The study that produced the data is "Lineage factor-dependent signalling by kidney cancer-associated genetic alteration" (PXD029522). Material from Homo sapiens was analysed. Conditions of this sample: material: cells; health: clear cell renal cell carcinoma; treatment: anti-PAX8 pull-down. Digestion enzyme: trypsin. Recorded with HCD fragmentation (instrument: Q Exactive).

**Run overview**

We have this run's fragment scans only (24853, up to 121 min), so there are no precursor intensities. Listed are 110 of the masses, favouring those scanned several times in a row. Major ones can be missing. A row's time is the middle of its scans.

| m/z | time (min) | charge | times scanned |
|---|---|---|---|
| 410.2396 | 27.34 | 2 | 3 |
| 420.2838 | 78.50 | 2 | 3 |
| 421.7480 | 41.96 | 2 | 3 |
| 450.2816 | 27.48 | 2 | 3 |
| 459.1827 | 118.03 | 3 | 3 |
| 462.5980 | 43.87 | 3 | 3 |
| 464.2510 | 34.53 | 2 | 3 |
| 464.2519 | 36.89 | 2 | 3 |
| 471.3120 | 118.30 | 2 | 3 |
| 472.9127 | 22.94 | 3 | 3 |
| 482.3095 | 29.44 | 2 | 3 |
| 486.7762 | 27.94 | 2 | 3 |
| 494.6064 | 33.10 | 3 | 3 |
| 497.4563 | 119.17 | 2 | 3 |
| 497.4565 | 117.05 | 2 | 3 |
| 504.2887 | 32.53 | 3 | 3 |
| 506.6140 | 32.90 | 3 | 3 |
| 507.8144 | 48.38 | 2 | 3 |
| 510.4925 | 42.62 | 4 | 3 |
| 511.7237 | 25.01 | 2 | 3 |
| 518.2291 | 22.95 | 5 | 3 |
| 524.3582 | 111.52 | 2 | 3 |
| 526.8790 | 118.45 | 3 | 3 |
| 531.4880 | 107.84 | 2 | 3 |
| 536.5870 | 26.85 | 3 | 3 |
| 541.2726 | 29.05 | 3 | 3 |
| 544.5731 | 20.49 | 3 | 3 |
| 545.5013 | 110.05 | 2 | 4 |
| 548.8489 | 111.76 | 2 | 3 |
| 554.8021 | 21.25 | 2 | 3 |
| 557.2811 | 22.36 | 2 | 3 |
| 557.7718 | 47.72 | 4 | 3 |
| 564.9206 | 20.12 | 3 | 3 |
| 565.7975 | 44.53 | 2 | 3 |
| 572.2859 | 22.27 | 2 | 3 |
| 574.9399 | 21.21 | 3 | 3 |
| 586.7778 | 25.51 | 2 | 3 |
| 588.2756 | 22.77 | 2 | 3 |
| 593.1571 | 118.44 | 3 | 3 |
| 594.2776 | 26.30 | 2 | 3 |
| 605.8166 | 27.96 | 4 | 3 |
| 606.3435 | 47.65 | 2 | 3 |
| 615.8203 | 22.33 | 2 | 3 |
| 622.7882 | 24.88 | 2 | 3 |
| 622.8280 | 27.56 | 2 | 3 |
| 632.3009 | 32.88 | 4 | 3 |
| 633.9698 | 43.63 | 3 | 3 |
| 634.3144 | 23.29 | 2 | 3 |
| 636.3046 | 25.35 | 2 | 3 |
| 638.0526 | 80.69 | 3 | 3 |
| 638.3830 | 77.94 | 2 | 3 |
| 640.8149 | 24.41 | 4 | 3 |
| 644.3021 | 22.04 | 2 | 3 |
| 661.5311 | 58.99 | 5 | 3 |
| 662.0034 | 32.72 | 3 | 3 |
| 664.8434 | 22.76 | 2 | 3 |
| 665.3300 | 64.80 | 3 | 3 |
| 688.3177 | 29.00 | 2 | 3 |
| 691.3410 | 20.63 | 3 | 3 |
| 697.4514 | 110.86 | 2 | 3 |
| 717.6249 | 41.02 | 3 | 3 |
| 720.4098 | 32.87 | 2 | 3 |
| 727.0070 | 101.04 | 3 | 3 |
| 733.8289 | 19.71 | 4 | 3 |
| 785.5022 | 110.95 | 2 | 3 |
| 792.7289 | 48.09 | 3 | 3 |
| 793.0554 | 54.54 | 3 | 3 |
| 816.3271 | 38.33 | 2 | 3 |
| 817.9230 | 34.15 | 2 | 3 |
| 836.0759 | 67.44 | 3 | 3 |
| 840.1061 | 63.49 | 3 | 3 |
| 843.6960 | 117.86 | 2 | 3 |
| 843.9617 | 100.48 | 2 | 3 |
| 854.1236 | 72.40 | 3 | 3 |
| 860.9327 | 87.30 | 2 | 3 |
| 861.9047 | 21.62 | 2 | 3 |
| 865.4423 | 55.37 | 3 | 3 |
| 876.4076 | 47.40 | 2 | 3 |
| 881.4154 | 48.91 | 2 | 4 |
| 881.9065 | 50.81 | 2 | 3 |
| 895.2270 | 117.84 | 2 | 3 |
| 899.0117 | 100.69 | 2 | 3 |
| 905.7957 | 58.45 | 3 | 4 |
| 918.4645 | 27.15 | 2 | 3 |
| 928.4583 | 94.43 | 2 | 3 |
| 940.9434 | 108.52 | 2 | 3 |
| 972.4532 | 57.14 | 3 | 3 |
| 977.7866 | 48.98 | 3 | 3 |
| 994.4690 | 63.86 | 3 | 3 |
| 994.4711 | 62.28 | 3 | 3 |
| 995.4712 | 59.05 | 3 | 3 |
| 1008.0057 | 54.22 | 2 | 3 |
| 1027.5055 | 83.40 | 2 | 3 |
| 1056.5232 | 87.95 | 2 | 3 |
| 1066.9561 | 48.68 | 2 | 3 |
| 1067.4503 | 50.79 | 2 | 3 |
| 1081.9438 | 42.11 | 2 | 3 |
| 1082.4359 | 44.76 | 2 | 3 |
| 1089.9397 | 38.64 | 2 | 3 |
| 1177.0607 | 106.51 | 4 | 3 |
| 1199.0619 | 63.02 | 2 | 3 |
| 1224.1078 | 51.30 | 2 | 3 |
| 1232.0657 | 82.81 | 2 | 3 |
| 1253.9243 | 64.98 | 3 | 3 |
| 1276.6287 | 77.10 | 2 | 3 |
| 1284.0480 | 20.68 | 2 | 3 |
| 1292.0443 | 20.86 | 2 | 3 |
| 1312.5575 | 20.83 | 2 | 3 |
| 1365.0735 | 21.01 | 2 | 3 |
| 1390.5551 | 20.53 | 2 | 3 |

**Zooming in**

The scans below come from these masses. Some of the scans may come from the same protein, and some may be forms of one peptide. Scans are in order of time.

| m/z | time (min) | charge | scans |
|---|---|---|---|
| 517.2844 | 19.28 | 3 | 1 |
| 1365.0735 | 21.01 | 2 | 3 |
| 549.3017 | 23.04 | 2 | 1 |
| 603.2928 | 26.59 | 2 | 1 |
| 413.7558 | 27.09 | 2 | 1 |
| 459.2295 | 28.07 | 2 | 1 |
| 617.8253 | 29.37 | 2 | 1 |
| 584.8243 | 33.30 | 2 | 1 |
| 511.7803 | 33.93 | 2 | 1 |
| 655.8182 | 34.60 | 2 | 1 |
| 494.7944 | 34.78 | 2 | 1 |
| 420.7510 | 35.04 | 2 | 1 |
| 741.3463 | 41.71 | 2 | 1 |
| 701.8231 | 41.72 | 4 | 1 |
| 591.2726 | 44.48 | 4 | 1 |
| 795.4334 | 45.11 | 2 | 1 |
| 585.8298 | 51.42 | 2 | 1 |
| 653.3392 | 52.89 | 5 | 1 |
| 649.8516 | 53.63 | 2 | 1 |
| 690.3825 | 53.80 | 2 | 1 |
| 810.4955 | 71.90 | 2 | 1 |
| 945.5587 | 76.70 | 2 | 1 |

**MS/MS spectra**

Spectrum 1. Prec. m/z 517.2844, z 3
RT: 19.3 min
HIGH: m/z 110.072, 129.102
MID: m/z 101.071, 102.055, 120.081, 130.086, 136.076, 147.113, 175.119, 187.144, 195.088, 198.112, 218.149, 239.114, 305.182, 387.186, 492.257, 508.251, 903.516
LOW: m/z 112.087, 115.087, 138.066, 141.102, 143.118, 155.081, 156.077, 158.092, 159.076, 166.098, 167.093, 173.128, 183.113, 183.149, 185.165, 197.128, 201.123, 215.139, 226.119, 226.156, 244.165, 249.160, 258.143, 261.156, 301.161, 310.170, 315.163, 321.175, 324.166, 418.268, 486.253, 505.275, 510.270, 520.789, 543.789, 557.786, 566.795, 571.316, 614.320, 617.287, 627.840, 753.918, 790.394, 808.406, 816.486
Peptide call: HTLTGHSGK[Glutaryl]VLSAK, probability 85%
Protein: Autophagy-related protein 16-1 (ATG16L1, Q676U5)
Fragment ions:
y1 147.113
y2 218.149
y3 305.182
y4 418.268
y7 816.486
y8 903.516
y9++ 520.789
b2 239.114
b5 510.270
b6++ 324.166
b10++ 566.795
y1-H2O 129.102
y1-NH3 130.086
y2-NH3 201.123
b5-H2O 492.257
b6-H2O++ 315.163
b8-H2O++ 387.186
b9-H2O++ 508.251
b10-H2O++ 557.786
b11-H2O++ 614.320
internal-TG 159.076
internal-GH-CO 167.093
internal-TL-CO 187.144
internal-GH 195.088
internal-TL-H2O 197.128
internal-TL 215.139
internal-SGK[Glutaryl]V 486.253
Imm-H 110.072

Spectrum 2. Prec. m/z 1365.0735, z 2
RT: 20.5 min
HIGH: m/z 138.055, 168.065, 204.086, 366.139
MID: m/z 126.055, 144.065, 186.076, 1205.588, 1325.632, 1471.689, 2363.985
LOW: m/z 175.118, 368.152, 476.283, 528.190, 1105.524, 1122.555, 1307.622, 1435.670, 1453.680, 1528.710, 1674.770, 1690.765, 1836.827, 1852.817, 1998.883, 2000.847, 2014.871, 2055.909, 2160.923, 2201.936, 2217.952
Peptide call: EQQFN[Glycan:HexNAc4Hex4Fuc1]STIR, probability 90%
Fragment ions:
y1 175.118
y4 476.283
b3-H2O 368.152
HexNAc fragment 138.055
HexNAc fragment 144.065
HexNAc-2H2O 168.065
HexNAc-H2O 186.076
HexNAc 204.086
HexHexNAc 366.139
Hex2HexNAc 528.190
Y0 1122.555
Y1 1325.632
Y1+Fuc 1471.689
Y2 1528.710
Y2+Fuc 1674.770
Y3 1690.765
Y4 1852.817
Y5 2014.871

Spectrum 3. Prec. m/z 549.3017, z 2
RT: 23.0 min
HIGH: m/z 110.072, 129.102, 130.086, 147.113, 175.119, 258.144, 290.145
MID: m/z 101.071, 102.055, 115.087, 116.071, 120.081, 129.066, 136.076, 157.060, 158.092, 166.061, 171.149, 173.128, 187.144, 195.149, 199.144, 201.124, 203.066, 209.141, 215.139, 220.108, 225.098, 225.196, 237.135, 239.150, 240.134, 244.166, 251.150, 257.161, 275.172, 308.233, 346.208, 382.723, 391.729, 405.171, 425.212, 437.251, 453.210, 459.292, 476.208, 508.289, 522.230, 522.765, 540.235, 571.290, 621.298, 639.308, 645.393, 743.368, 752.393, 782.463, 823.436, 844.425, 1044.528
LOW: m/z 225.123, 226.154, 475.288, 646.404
Peptide call: SDLHSVLAQK, probability 99%
Protein: Autophagy-related protein 16-1 (ATG16L1, Q676U5)
Fragment ions:
y1 147.113
y2 275.172
y3 346.208
y4 459.292
y6 645.393
y7++ 391.729
b2 203.066
b4 453.210
b5 540.235
b6 639.308
b7 752.393
b8 823.436
y1-H2O 129.102
y1-NH3 130.086
y2-H2O 257.161
y2-NH3 258.144
y7-H2O++ 382.723
b5-H2O 522.230
b6-H2O 621.298
a4 425.212
internal-HS 225.098
internal-LH 251.150
internal-LHSV 437.251
Imm-Q 101.071
Imm-H 110.072

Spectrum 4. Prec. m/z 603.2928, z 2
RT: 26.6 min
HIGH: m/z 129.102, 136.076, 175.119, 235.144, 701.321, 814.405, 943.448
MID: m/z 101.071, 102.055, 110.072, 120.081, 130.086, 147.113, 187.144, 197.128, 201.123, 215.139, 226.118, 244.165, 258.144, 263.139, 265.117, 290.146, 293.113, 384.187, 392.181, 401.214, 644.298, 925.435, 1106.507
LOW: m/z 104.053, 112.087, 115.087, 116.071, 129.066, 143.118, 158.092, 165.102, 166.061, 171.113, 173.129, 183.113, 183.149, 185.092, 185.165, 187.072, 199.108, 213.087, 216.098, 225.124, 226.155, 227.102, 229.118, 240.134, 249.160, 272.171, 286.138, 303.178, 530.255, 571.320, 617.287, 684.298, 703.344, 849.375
Peptide call: VYELGNEPER, probability 99%
Protein: AT-rich interactive domain-containing protein 1B (ARID1B, Q8NFD5)
Fragment ions:
y1 175.119
y3 401.214
y4 530.255
y5 644.298
y6 701.321
y7 814.405
y8 943.448
y9 1106.507
b2 263.139
b3 392.181
y1-NH3 158.092
y3-NH3 384.187
y6-NH3 684.298
y8-H2O 925.435
a2 235.144
internal-LG-CO 143.118
internal-LG 171.113
internal-EP-CO 199.108
internal-EP 227.102
internal-YE-CO 265.117
internal-YE 293.113
Imm-E 102.055
Imm-R-NH3 112.087
Imm-Y 136.076

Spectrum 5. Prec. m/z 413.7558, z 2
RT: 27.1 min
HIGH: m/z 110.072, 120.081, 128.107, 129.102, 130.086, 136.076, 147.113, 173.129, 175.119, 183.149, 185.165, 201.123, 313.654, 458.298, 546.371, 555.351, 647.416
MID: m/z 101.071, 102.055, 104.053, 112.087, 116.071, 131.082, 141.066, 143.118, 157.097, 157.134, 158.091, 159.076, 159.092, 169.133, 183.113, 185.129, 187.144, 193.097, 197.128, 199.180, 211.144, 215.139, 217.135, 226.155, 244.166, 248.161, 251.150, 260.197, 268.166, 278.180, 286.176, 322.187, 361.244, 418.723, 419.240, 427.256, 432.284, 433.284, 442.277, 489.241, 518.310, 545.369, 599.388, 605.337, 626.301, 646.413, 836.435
Peptide call: ASLPPLTK, probability 99%
Protein: Polyhomeotic-like protein 2 (PHC2, Q8IXK0)
Fragment ions:
y1 147.113
y2 248.161
y3 361.244
y4 458.298
y5 555.351
y5++ 278.180
b2 159.076
y1-H2O 129.102
y1-NH3 130.086
b2-H2O 141.066
a2 131.082
a3 244.166

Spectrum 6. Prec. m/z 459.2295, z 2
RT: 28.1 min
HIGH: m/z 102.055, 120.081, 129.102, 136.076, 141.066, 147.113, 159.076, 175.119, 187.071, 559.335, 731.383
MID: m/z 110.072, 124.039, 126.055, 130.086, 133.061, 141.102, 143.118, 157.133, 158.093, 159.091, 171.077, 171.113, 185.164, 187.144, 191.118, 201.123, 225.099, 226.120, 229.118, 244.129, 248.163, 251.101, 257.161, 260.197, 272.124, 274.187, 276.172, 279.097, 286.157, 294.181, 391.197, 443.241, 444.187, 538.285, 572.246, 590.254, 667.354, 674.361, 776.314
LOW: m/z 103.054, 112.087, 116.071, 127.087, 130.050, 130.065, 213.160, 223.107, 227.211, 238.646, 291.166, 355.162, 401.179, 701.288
Peptide call: GEGDVWVR, probability 99%
Protein: Mothers against decapentaplegic homolog 4 (SMAD4, Q13485)
Fragment ions:
y1 175.119
y2 274.187
y4 559.335
y5 674.361
y6 731.383
b2 187.071
y1-NH3 158.093
y2-NH3 257.161
y3-NH3 443.241
a2 159.076
internal-GDV 272.124
internal-DVW 401.179
Imm-E 102.055
Imm-R-NH3 112.087
Imm-W 159.091

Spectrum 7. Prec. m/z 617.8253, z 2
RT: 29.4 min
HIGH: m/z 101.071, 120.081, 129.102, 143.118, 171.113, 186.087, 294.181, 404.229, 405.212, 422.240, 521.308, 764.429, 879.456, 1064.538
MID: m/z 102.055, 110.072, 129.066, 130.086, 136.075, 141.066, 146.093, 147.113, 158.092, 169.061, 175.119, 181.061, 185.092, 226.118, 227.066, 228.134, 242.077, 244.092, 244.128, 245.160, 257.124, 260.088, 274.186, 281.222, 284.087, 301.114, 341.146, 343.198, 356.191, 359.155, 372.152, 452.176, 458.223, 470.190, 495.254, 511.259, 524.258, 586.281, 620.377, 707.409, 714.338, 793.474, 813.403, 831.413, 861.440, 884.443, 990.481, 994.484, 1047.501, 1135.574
Peptide call: VAGQDGSVVQFK, probability 99%
Protein: Small ubiquitin-related modifier 3 (SUMO3, P55854) (or a close relative)
Fragment ions:
y1 147.113
y2 294.181
y3 422.240
y4 521.308
y5 620.377
y6 707.409
y7 764.429
y8 879.456
y10 1064.538
y11 1135.574
b2 171.113
b3 228.134
b4 356.191
b8 714.338
b9 813.403
y1-H2O 129.102
y1-NH3 130.086
y3-H2O 404.229
y3-NH3 405.212
y8-H2O 861.440
y9-NH3 990.481
y9-H2O++ 495.254
y10-NH3 1047.501
y10-NH3++ 524.258
a2 143.118
internal-AG 129.066
internal-GQ-CO 158.092
internal-GQ 186.087
internal-GSV-H2O 226.118
internal-DGS-H2O 242.077
internal-QD 244.092
internal-GSV 244.128
internal-AGQ 257.124
internal-DGS 260.088
internal-GQD 301.114
internal-GSVV 343.198
internal-DGSV 359.155
internal-AGQD 372.152
Imm-Q 101.071
Imm-F 120.081

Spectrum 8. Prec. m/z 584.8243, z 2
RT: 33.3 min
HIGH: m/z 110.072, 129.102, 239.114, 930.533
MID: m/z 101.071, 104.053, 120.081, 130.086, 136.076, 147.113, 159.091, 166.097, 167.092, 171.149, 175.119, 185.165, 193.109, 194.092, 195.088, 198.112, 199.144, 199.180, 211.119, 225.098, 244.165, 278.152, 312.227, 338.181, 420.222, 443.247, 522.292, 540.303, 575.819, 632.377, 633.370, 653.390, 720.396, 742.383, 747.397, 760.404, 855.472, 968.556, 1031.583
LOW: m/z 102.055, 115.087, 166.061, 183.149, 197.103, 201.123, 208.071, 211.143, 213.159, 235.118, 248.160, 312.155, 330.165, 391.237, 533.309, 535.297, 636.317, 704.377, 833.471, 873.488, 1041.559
Peptide call: HTPLSK[Glutaryl]LMK, probability 90%
Protein: Small ubiquitin-related modifier 3 (SUMO3, P55854) (or a close relative)
Fragment ions:
y1 147.113
y2 278.152
y3 391.237
y4 633.370
y5 720.396
y7 930.533
y8 1031.583
b2 239.114
y1-H2O 129.102
y1-NH3 130.086
b6-H2O 760.404
b7-H2O 873.488
a2 211.119
p-H2O++ 575.819
internal-PL-CO 183.149
internal-LS 201.123
internal-PL 211.143
internal-SK[Glutaryl]-H2O 312.155
internal-SK[Glutaryl] 330.165
internal-LSK[Glutaryl] 443.247
internal-PLSK[Glutaryl] 540.303
internal-PLSK[Glutaryl]L 653.390
Imm-M 104.053
Imm-H 110.072

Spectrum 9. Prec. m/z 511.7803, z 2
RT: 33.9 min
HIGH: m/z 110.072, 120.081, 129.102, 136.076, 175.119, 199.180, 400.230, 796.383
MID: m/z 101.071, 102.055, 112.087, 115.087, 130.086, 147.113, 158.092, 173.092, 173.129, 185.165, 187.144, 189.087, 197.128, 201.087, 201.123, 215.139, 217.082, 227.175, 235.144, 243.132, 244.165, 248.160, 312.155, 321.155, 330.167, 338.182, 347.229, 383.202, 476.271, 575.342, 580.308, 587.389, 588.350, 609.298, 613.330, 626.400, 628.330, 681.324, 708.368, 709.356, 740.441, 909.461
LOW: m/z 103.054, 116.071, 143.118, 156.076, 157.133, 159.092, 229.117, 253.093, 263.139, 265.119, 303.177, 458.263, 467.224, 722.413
Peptide call: LISEIEYR, probability 99%
Protein: Palladin (PALLD, Q8WX93)
Fragment ions:
y1 175.119
y2 338.182
y3 467.224
y4 580.308
y5 709.356
y6 796.383
y7 909.461
b2 227.175
y1-NH3 158.092
y2-NH3 321.155
a2 199.180
internal-ISE-H2O 312.155
internal-ISE 330.167
Imm-E 102.055
Imm-R-NH3 112.087
Imm-Y 136.076

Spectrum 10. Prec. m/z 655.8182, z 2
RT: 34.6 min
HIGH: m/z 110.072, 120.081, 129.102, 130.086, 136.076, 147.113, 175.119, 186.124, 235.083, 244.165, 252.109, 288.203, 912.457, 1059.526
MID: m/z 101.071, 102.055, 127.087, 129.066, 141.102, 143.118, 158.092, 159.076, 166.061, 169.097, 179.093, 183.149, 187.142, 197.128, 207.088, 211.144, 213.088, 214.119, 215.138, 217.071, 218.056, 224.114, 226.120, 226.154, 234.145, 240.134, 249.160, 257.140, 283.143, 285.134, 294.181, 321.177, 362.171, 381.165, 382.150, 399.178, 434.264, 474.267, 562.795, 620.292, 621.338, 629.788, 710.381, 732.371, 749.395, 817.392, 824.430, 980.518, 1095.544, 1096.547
Peptide call: NHFYQFGEIR, probability 99%
Protein: Pre-mRNA-splicing factor RBM22 (RBM22, Q9NW64)
Fragment ions:
y1 175.119
y2 288.203
y4 474.267
y5 621.338
y6 749.395
y7 912.457
y8 1059.526
b2 252.109
b3 399.178
y1-NH3 158.092
y6-NH3 732.371
b2-NH3 235.083
b3-H2O 381.165
b3-NH3 382.150
a2 224.114
internal-HF-CO 257.140
internal-HF 285.134
Imm-Q 101.071
Imm-E 102.055
Imm-H 110.072
Imm-F 120.081
Imm-Y 136.076

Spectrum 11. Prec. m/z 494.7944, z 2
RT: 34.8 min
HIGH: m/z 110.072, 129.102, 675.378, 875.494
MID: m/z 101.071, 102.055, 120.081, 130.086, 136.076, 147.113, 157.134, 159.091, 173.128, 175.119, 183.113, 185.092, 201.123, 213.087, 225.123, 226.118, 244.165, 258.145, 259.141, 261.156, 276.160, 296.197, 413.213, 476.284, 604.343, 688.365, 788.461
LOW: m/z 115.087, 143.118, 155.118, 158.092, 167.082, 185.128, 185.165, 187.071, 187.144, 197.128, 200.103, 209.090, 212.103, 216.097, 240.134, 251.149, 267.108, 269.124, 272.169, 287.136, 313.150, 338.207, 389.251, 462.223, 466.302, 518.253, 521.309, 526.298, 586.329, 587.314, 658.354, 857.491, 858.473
Peptide call: TVLFGVQPK, probability 98%
Protein: Multiple epidermal growth factor-like domains protein 8 (MEGF8, Q7Z7M0)
Fragment ions:
y1 147.113
y2 244.165
y6 675.378
y7 788.461
b2 201.123
y1-H2O 129.102
y1-NH3 130.086
y6-NH3 658.354
b2-H2O 183.113
b3-H2O 296.197
a2 173.128
Imm-Q 101.071
Imm-F 120.081

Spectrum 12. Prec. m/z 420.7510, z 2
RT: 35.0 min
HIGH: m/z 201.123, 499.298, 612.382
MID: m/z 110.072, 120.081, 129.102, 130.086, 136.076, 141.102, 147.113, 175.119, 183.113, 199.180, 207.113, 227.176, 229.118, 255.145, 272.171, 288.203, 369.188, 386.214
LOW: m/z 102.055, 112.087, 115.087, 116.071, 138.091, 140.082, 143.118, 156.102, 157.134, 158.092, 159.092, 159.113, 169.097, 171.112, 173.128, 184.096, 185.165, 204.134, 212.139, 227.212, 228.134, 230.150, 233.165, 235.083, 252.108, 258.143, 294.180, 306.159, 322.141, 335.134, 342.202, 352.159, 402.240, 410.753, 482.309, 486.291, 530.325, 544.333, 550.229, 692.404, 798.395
Peptide call: DLILNPR, probability 98%
Protein: Splicing factor 3B subunit 3 (SF3B3, Q15393)
Fragment ions:
y1 175.119
y2 272.171
y3 386.214
y4 499.298
y5 612.382
b2 229.118
b3 342.202
y1-NH3 158.092
y2-NH3 255.145
y3-NH3 369.188
a2 201.123
internal-LI-CO 199.180
internal-LI 227.176
internal-LN 228.134
Imm-R-NH3 112.087

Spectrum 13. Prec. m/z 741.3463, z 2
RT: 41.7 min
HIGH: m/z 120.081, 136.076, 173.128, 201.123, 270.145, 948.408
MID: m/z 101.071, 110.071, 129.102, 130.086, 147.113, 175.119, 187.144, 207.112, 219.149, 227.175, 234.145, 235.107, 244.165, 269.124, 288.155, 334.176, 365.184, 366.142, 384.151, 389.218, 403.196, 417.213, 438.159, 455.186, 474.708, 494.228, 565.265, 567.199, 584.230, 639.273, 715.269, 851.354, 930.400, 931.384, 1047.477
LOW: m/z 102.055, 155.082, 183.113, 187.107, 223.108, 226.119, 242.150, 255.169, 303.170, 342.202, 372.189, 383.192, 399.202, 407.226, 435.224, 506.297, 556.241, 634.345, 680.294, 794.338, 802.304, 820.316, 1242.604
Peptide call: SLSFVPGNDAEMSK, probability 90%
Protein: AT-rich interactive domain-containing protein 1B (ARID1B, Q8NFD5)
Fragment ions:
y1 147.113
y2 234.145
y3 365.184
y4 494.228
y5 565.265
y6 680.294
y7 794.338
y8 851.354
y9 948.408
y9++ 474.708
y10 1047.477
b2 201.123
b3 288.155
b4 435.224
y1-H2O 129.102
y1-NH3 130.086
y9-H2O 930.400
y9-NH3 931.384
b2-H2O 183.113
b3-H2O 270.145
b4-H2O 417.213
a2 173.128
a4 407.226
internal-PG 155.082
internal-SF-CO 207.112
internal-SF 235.107
internal-PGN 269.124
internal-SFV 334.176
internal-PGND 384.151
internal-PGNDA 455.186
internal-PGNDAE 584.230
Imm-E 102.055
Imm-F 120.081

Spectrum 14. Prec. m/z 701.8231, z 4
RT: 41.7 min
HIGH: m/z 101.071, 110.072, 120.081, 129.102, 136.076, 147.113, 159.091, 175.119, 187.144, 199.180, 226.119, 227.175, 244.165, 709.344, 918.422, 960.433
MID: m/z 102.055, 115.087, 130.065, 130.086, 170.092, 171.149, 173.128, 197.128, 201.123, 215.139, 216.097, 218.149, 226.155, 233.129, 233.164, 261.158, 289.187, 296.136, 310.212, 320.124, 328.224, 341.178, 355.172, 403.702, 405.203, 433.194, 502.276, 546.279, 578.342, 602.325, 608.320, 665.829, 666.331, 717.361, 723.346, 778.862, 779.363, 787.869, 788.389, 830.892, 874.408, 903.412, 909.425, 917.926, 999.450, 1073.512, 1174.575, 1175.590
Peptide call: ASHHIYPYSSSQDDEEWLRPVMR selected as M+1, probability 85%
Protein: SWI/SNF complex subunit SMARCC1 (SMARCC1, Q92922)
Fragment ions:
y1 175.119
y4 502.276
y9++ 608.320
y10++ 665.829
y11++ 723.346
y13++ 830.892
y14++ 874.408
y15++ 917.926
y16++ 999.450
b3 296.136
b4 433.194
b5 546.279
b6 709.344
b6++ 355.172
b7++ 403.702
y12-NH3++ 778.862
b7-H2O 788.389
Imm-Q 101.071
Imm-E 102.055
Imm-H 110.072
Imm-Y 136.076
Imm-W 159.091
y10++ M+1 666.331
y12-NH3++ M+1 779.363
y15++ M+1 918.422

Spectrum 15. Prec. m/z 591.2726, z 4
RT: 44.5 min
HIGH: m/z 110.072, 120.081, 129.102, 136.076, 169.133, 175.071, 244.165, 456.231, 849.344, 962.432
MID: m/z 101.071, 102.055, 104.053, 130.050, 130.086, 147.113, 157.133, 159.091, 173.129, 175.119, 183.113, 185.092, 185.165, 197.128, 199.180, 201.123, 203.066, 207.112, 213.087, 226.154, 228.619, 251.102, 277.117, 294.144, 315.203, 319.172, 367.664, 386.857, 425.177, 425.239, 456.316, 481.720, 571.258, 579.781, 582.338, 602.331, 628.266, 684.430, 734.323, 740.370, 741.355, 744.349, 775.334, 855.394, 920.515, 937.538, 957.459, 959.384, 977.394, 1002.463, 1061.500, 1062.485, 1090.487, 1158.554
Peptide call: DSFDDRGPSLNPVLDYDHGSR, probability 99%
Protein: Matrin-3 (MATR3, P43243)
Fragment ions:
y1 175.119
y3 319.172
y4 456.231
y4++ 228.619
y5 571.258
y6 734.323
y6++ 367.664
y7 849.344
y7++ 425.177
y8 962.432
y8++ 481.720
y9 1061.500
y10 1158.554
y10++ 579.781
y10+++ 386.857
b2 203.066
b9 977.394
b10 1090.487
b9-H2O 959.384
a2 175.071
a10 1062.485
internal-PV-CO 169.133
internal-SL-CO 173.129
internal-SL-H2O 183.113
internal-PS 185.092
internal-PV 197.128
internal-SL 201.123
internal-PVLD 425.239
Imm-H 110.072
Imm-F 120.081
Imm-Y 136.076

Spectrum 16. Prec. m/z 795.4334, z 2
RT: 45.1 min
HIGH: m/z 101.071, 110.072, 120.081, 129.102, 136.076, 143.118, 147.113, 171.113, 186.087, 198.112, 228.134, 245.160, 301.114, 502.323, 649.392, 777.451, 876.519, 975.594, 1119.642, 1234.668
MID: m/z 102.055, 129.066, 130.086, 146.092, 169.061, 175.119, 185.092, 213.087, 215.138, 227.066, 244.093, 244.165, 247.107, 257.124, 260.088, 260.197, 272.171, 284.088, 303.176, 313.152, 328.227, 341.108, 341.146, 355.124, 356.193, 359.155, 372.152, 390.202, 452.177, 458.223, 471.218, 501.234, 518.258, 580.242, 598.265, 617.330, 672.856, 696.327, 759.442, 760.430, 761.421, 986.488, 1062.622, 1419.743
Against scan 7, the neutral mass is about 355.22 Da heavier. The peaks in common include that scan's b2, b3, b4 and y1. Moved by the same mass: scan 7's y2 to 649.392 (y4 here), y3 to 777.451 (y5 here), y4 to 876.519 (y6 here), y5 to 975.594 (y7 here), y6 to 1062.622 (y8 here).
Peptide call: VAGQDGSVVQFK[Glutaryl]IK, probability 90%
Protein: Small ubiquitin-related modifier 3 (SUMO3, P55854) (or a close relative)
Fragment ions:
y1 147.113
y2 260.197
y3 502.323
y4 649.392
y5 777.451
y6 876.519
y7 975.594
y8 1062.622
y9 1119.642
y10 1234.668
y12 1419.743
b2 171.113
b3 228.134
b4 356.193
b5 471.218
y1-H2O 129.102
y1-NH3 130.086
y5-NH3 760.430
y11-H2O++ 672.856
b8-H2O 696.327
a2 143.118
internal-AG 129.066
internal-GQ 186.087
internal-QD 244.093
internal-AGQ 257.124
internal-DGS 260.088
internal-GQD 301.114
internal-DGSV 359.155
internal-AGQD 372.152
internal-FK[Glutaryl] 390.202
internal-QFK[Glutaryl] 518.258
internal-VQFK[Glutaryl] 617.330
Imm-Q 101.071
Imm-F 120.081

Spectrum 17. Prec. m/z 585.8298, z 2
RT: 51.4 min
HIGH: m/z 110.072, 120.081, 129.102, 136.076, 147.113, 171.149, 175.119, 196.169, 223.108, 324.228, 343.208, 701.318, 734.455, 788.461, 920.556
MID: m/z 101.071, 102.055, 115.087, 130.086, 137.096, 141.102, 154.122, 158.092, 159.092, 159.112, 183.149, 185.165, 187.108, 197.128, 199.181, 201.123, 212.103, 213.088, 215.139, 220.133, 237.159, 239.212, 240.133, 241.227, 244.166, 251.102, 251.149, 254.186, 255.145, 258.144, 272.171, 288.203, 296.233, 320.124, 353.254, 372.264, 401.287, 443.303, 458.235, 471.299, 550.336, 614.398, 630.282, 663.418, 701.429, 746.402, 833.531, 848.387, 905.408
Peptide call: SYSVALYLVR, probability 99%
Protein: E3 SUMO-protein ligase PIAS4 (PIAS4, Q8N2W9)
Fragment ions:
y1 175.119
y4 550.336
y5 663.418
y6 734.455
y7 833.531
y8 920.556
b2 251.102
y1-NH3 158.092
b3-H2O 320.124
a2 223.108
internal-SVA-H2O 240.133
internal-SVA 258.144
Imm-Y 136.076

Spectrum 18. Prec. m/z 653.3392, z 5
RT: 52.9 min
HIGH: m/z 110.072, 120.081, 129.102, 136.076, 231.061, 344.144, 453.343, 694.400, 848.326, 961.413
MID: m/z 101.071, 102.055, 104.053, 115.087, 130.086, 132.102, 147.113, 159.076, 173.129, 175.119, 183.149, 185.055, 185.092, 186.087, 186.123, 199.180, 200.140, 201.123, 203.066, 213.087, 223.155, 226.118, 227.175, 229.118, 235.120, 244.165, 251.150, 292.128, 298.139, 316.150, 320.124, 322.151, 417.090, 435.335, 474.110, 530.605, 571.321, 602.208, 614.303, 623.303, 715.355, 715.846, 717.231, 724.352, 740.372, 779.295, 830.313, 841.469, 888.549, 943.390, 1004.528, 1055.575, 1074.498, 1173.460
Peptide call: SPHPSSALHFPTTSILPQTASTYFPHTAIR, probability 90%
Protein: Nuclear factor 1 C-type (NFIC, P08651)
Fragment ions:
y1 175.119
y6 694.400
y7 841.469
y8 1004.528
y14+++ 530.605
b2 185.092
b3 322.151
b14++ 724.352
Imm-Q 101.071
Imm-H 110.072
Imm-F 120.081
Imm-Y 136.076

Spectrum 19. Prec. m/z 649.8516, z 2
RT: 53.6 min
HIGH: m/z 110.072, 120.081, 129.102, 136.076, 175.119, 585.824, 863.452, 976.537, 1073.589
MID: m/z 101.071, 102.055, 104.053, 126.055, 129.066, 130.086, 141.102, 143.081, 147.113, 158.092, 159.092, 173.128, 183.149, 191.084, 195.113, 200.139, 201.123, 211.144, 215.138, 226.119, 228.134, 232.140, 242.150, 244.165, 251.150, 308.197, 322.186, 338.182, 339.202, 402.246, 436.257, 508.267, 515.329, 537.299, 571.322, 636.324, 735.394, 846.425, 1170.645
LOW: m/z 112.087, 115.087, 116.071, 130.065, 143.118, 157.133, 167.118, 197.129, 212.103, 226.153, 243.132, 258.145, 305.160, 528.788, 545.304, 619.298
Peptide call: GAPPLQVQWFR, probability 99%
Protein: Palladin (PALLD, Q8WX93)
Fragment ions:
y1 175.119
y2 322.186
y3 508.267
y4 636.324
y5 735.394
y6 863.452
y7 976.537
y8 1073.589
y8++ 537.299
y9 1170.645
y9++ 585.824
b2 129.066
b3 226.119
b5 436.257
y1-NH3 158.092
y4-NH3 619.298
y6-NH3 846.425
y8-NH3++ 528.788
b4-H2O 305.160
a2 101.071
internal-PP-CO 167.118
internal-PL-CO 183.149
internal-PP 195.113
internal-QV-CO 200.139
internal-PL 211.144
internal-QV 228.134
internal-LQ 242.150
internal-PPL 308.197
internal-PLQ 339.202
Imm-R-NH3 112.087
Imm-F 120.081
Imm-W 159.092

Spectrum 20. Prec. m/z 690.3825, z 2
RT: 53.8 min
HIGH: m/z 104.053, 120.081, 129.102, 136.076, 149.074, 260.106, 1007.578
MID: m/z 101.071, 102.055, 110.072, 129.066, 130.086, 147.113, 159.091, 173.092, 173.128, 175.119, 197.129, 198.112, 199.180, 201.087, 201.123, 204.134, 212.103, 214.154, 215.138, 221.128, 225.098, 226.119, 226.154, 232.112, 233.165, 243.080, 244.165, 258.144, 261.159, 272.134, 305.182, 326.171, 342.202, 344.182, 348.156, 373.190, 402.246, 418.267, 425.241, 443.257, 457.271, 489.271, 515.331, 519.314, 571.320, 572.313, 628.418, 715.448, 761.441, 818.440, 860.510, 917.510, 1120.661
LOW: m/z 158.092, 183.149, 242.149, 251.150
Peptide call: MQIFVK[Glutaryl]TLTGK, probability 90%
Protein: Ubiquitin-ribosomal protein eL40 fusion protein (UBA52, P62987) (or a close relative)
Fragment ions:
y1 147.113
y2 204.134
y3 305.182
y4 418.267
y5 519.314
y6 761.441
y7 860.510
y8 1007.578
y9 1120.661
b2 260.106
b3 373.190
y1-H2O 129.102
y1-NH3 130.086
b2-NH3 243.080
a2 232.112
internal-TL-H2O 197.129
internal-QI-CO 214.154
internal-TL 215.138
internal-IF-CO 233.165
internal-QI 242.149
internal-IF 261.159
internal-K[Glutaryl]T-H2O 326.171
internal-VK[Glutaryl] 342.202
internal-K[Glutaryl]T 344.182
internal-FVK[Glutaryl] 489.271
Imm-Q 101.071
Imm-M 104.053
Imm-F 120.081

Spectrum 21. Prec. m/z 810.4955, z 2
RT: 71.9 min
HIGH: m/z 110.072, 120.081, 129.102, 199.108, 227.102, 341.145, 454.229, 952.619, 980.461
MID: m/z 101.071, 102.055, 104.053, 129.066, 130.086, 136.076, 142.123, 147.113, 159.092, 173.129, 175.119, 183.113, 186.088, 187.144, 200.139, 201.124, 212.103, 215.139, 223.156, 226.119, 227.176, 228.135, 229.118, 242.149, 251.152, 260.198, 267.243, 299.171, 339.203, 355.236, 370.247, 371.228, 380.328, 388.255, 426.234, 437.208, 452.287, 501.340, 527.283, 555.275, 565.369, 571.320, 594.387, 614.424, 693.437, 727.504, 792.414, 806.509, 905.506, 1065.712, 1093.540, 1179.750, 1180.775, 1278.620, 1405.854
Peptide call: ITPENLPQILLQLK, probability 99%
Protein: Matrin-3 (MATR3, P43243)
Fragment ions:
y1 147.113
y2 260.198
y3 388.255
y4 501.340
y5 614.424
y6 727.504
y8 952.619
y9 1065.712
y10 1179.750
y12 1405.854
b2 215.139
b5 555.275
y1-H2O 129.102
y1-NH3 130.086
y3-H2O 370.247
y3-NH3 371.228
a2 187.144
a5 527.283
internal-LPQ 339.203
internal-PEN 341.145
internal-QIL 355.236
internal-LPQI 452.287
internal-PENL 454.229
internal-PQILL 565.369
Imm-Q 101.071
Imm-E 102.055

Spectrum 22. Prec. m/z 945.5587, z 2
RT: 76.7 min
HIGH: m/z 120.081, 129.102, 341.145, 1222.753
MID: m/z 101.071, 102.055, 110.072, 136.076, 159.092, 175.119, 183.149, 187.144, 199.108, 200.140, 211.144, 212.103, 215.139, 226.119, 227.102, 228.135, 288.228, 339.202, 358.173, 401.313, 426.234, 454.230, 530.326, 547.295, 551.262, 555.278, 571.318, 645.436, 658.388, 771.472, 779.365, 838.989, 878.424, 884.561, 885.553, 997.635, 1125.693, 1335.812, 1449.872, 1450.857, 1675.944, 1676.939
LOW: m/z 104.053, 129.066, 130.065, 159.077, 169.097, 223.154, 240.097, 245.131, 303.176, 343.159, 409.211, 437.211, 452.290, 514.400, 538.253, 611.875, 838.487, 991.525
Against scan 21, this peptide measures about 270.13 Da heavier. Shared peaks include scan 21's b2 and b5. Shifted by that mass: that scan's y2 to 530.326 (y3 here), y3 to 658.388 (y4 here), y4 to 771.472 (y5 here), y5 to 884.561 (y6 here), y6 to 997.635 (y7 here).
Peptide call: ITPENLPQILLQLK[Glutaryl]R, probability 90%
Protein: Matrin-3 (MATR3, P43243)
Fragment ions:
y1 175.119
y3 530.326
y4 658.388
y5 771.472
y6 884.561
y7 997.635
y8 1125.693
y9 1222.753
y9++ 611.875
y10 1335.812
y11 1449.872
y13 1675.944
y13++ 838.487
b2 215.139
b5 555.278
b5-NH3 538.253
a2 187.144
internal-LPQ 339.202
internal-PEN 341.145
internal-PENL 454.230
Imm-Q 101.071
Imm-E 102.055
y13++ M+1 838.989
y13 M+1 1676.939

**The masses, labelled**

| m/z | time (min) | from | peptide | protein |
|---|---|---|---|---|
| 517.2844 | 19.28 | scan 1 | HTLTGHSGK[Glutaryl]VLSAK | ATG16L1 |
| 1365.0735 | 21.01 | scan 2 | EQQFN[Glycan:HexNAc4Hex4Fuc1]STIR | - |
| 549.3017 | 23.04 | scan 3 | SDLHSVLAQK | ATG16L1 |
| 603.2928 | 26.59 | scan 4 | VYELGNEPER | ARID1B |
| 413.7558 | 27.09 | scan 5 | ASLPPLTK | PHC2 |
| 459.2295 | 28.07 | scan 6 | GEGDVWVR | SMAD4 |
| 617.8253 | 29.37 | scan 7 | VAGQDGSVVQFK | SUMO3 (or a close relative) |
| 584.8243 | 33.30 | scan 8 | HTPLSK[Glutaryl]LMK | SUMO3 (or a close relative) |
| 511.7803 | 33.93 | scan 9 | LISEIEYR | PALLD |
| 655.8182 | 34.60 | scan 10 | NHFYQFGEIR | RBM22 |
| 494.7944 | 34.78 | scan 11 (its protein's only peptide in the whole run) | TVLFGVQPK | MEGF8 (rests on one peptide) |
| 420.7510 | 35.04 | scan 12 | DLILNPR | SF3B3 |
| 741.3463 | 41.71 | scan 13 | SLSFVPGNDAEMSK | ARID1B |
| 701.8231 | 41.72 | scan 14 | ASHHIYPYSSSQDDEEWLRPVMR selected as M+1 | SMARCC1 |
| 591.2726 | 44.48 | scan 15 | DSFDDRGPSLNPVLDYDHGSR | MATR3 |
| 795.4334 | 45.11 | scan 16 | VAGQDGSVVQFK[Glutaryl]IK | SUMO3 (or a close relative) |
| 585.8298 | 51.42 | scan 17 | SYSVALYLVR | PIAS4 |
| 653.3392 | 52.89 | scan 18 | SPHPSSALHFPTTSILPQTASTYFPHTAIR | NFIC |
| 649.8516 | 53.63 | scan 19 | GAPPLQVQWFR | PALLD |
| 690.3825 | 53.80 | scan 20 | MQIFVK[Glutaryl]TLTGK | UBA52 (or a close relative) |
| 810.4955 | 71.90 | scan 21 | ITPENLPQILLQLK | MATR3 |
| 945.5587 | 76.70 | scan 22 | ITPENLPQILLQLK[Glutaryl]R | MATR3 |

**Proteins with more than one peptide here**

- Scans 1 and 3: 2 peptides of Autophagy-related protein 16-1 (ATG16L1, Q676U5). These scans cover residues 46-55 and 402-415 of its 607 residues.
- Scans 4 and 13: 2 peptides of AT-rich interactive domain-containing protein 1B (ARID1B, Q8NFD5). These scans cover residues 1130-1139 and 2024-2037 of its 2319 residues.
- Scans 7, 8 and 16: 3 peptides of Small ubiquitin-related modifier 3 (SUMO3, P55854). These scans cover residues 21-34 and 36-44 of its 103 residues. Each could also come from a close relative.
- Scans 9 and 19: 2 peptides of Palladin (PALLD, Q8WX93). These scans cover residues 466-476 and 968-975 of its 1383 residues.
- Scans 15, 21 and 22: 3 peptides of Matrin-3 (MATR3, P43243). These scans cover residues 133-147 and 187-207 of its 847 residues.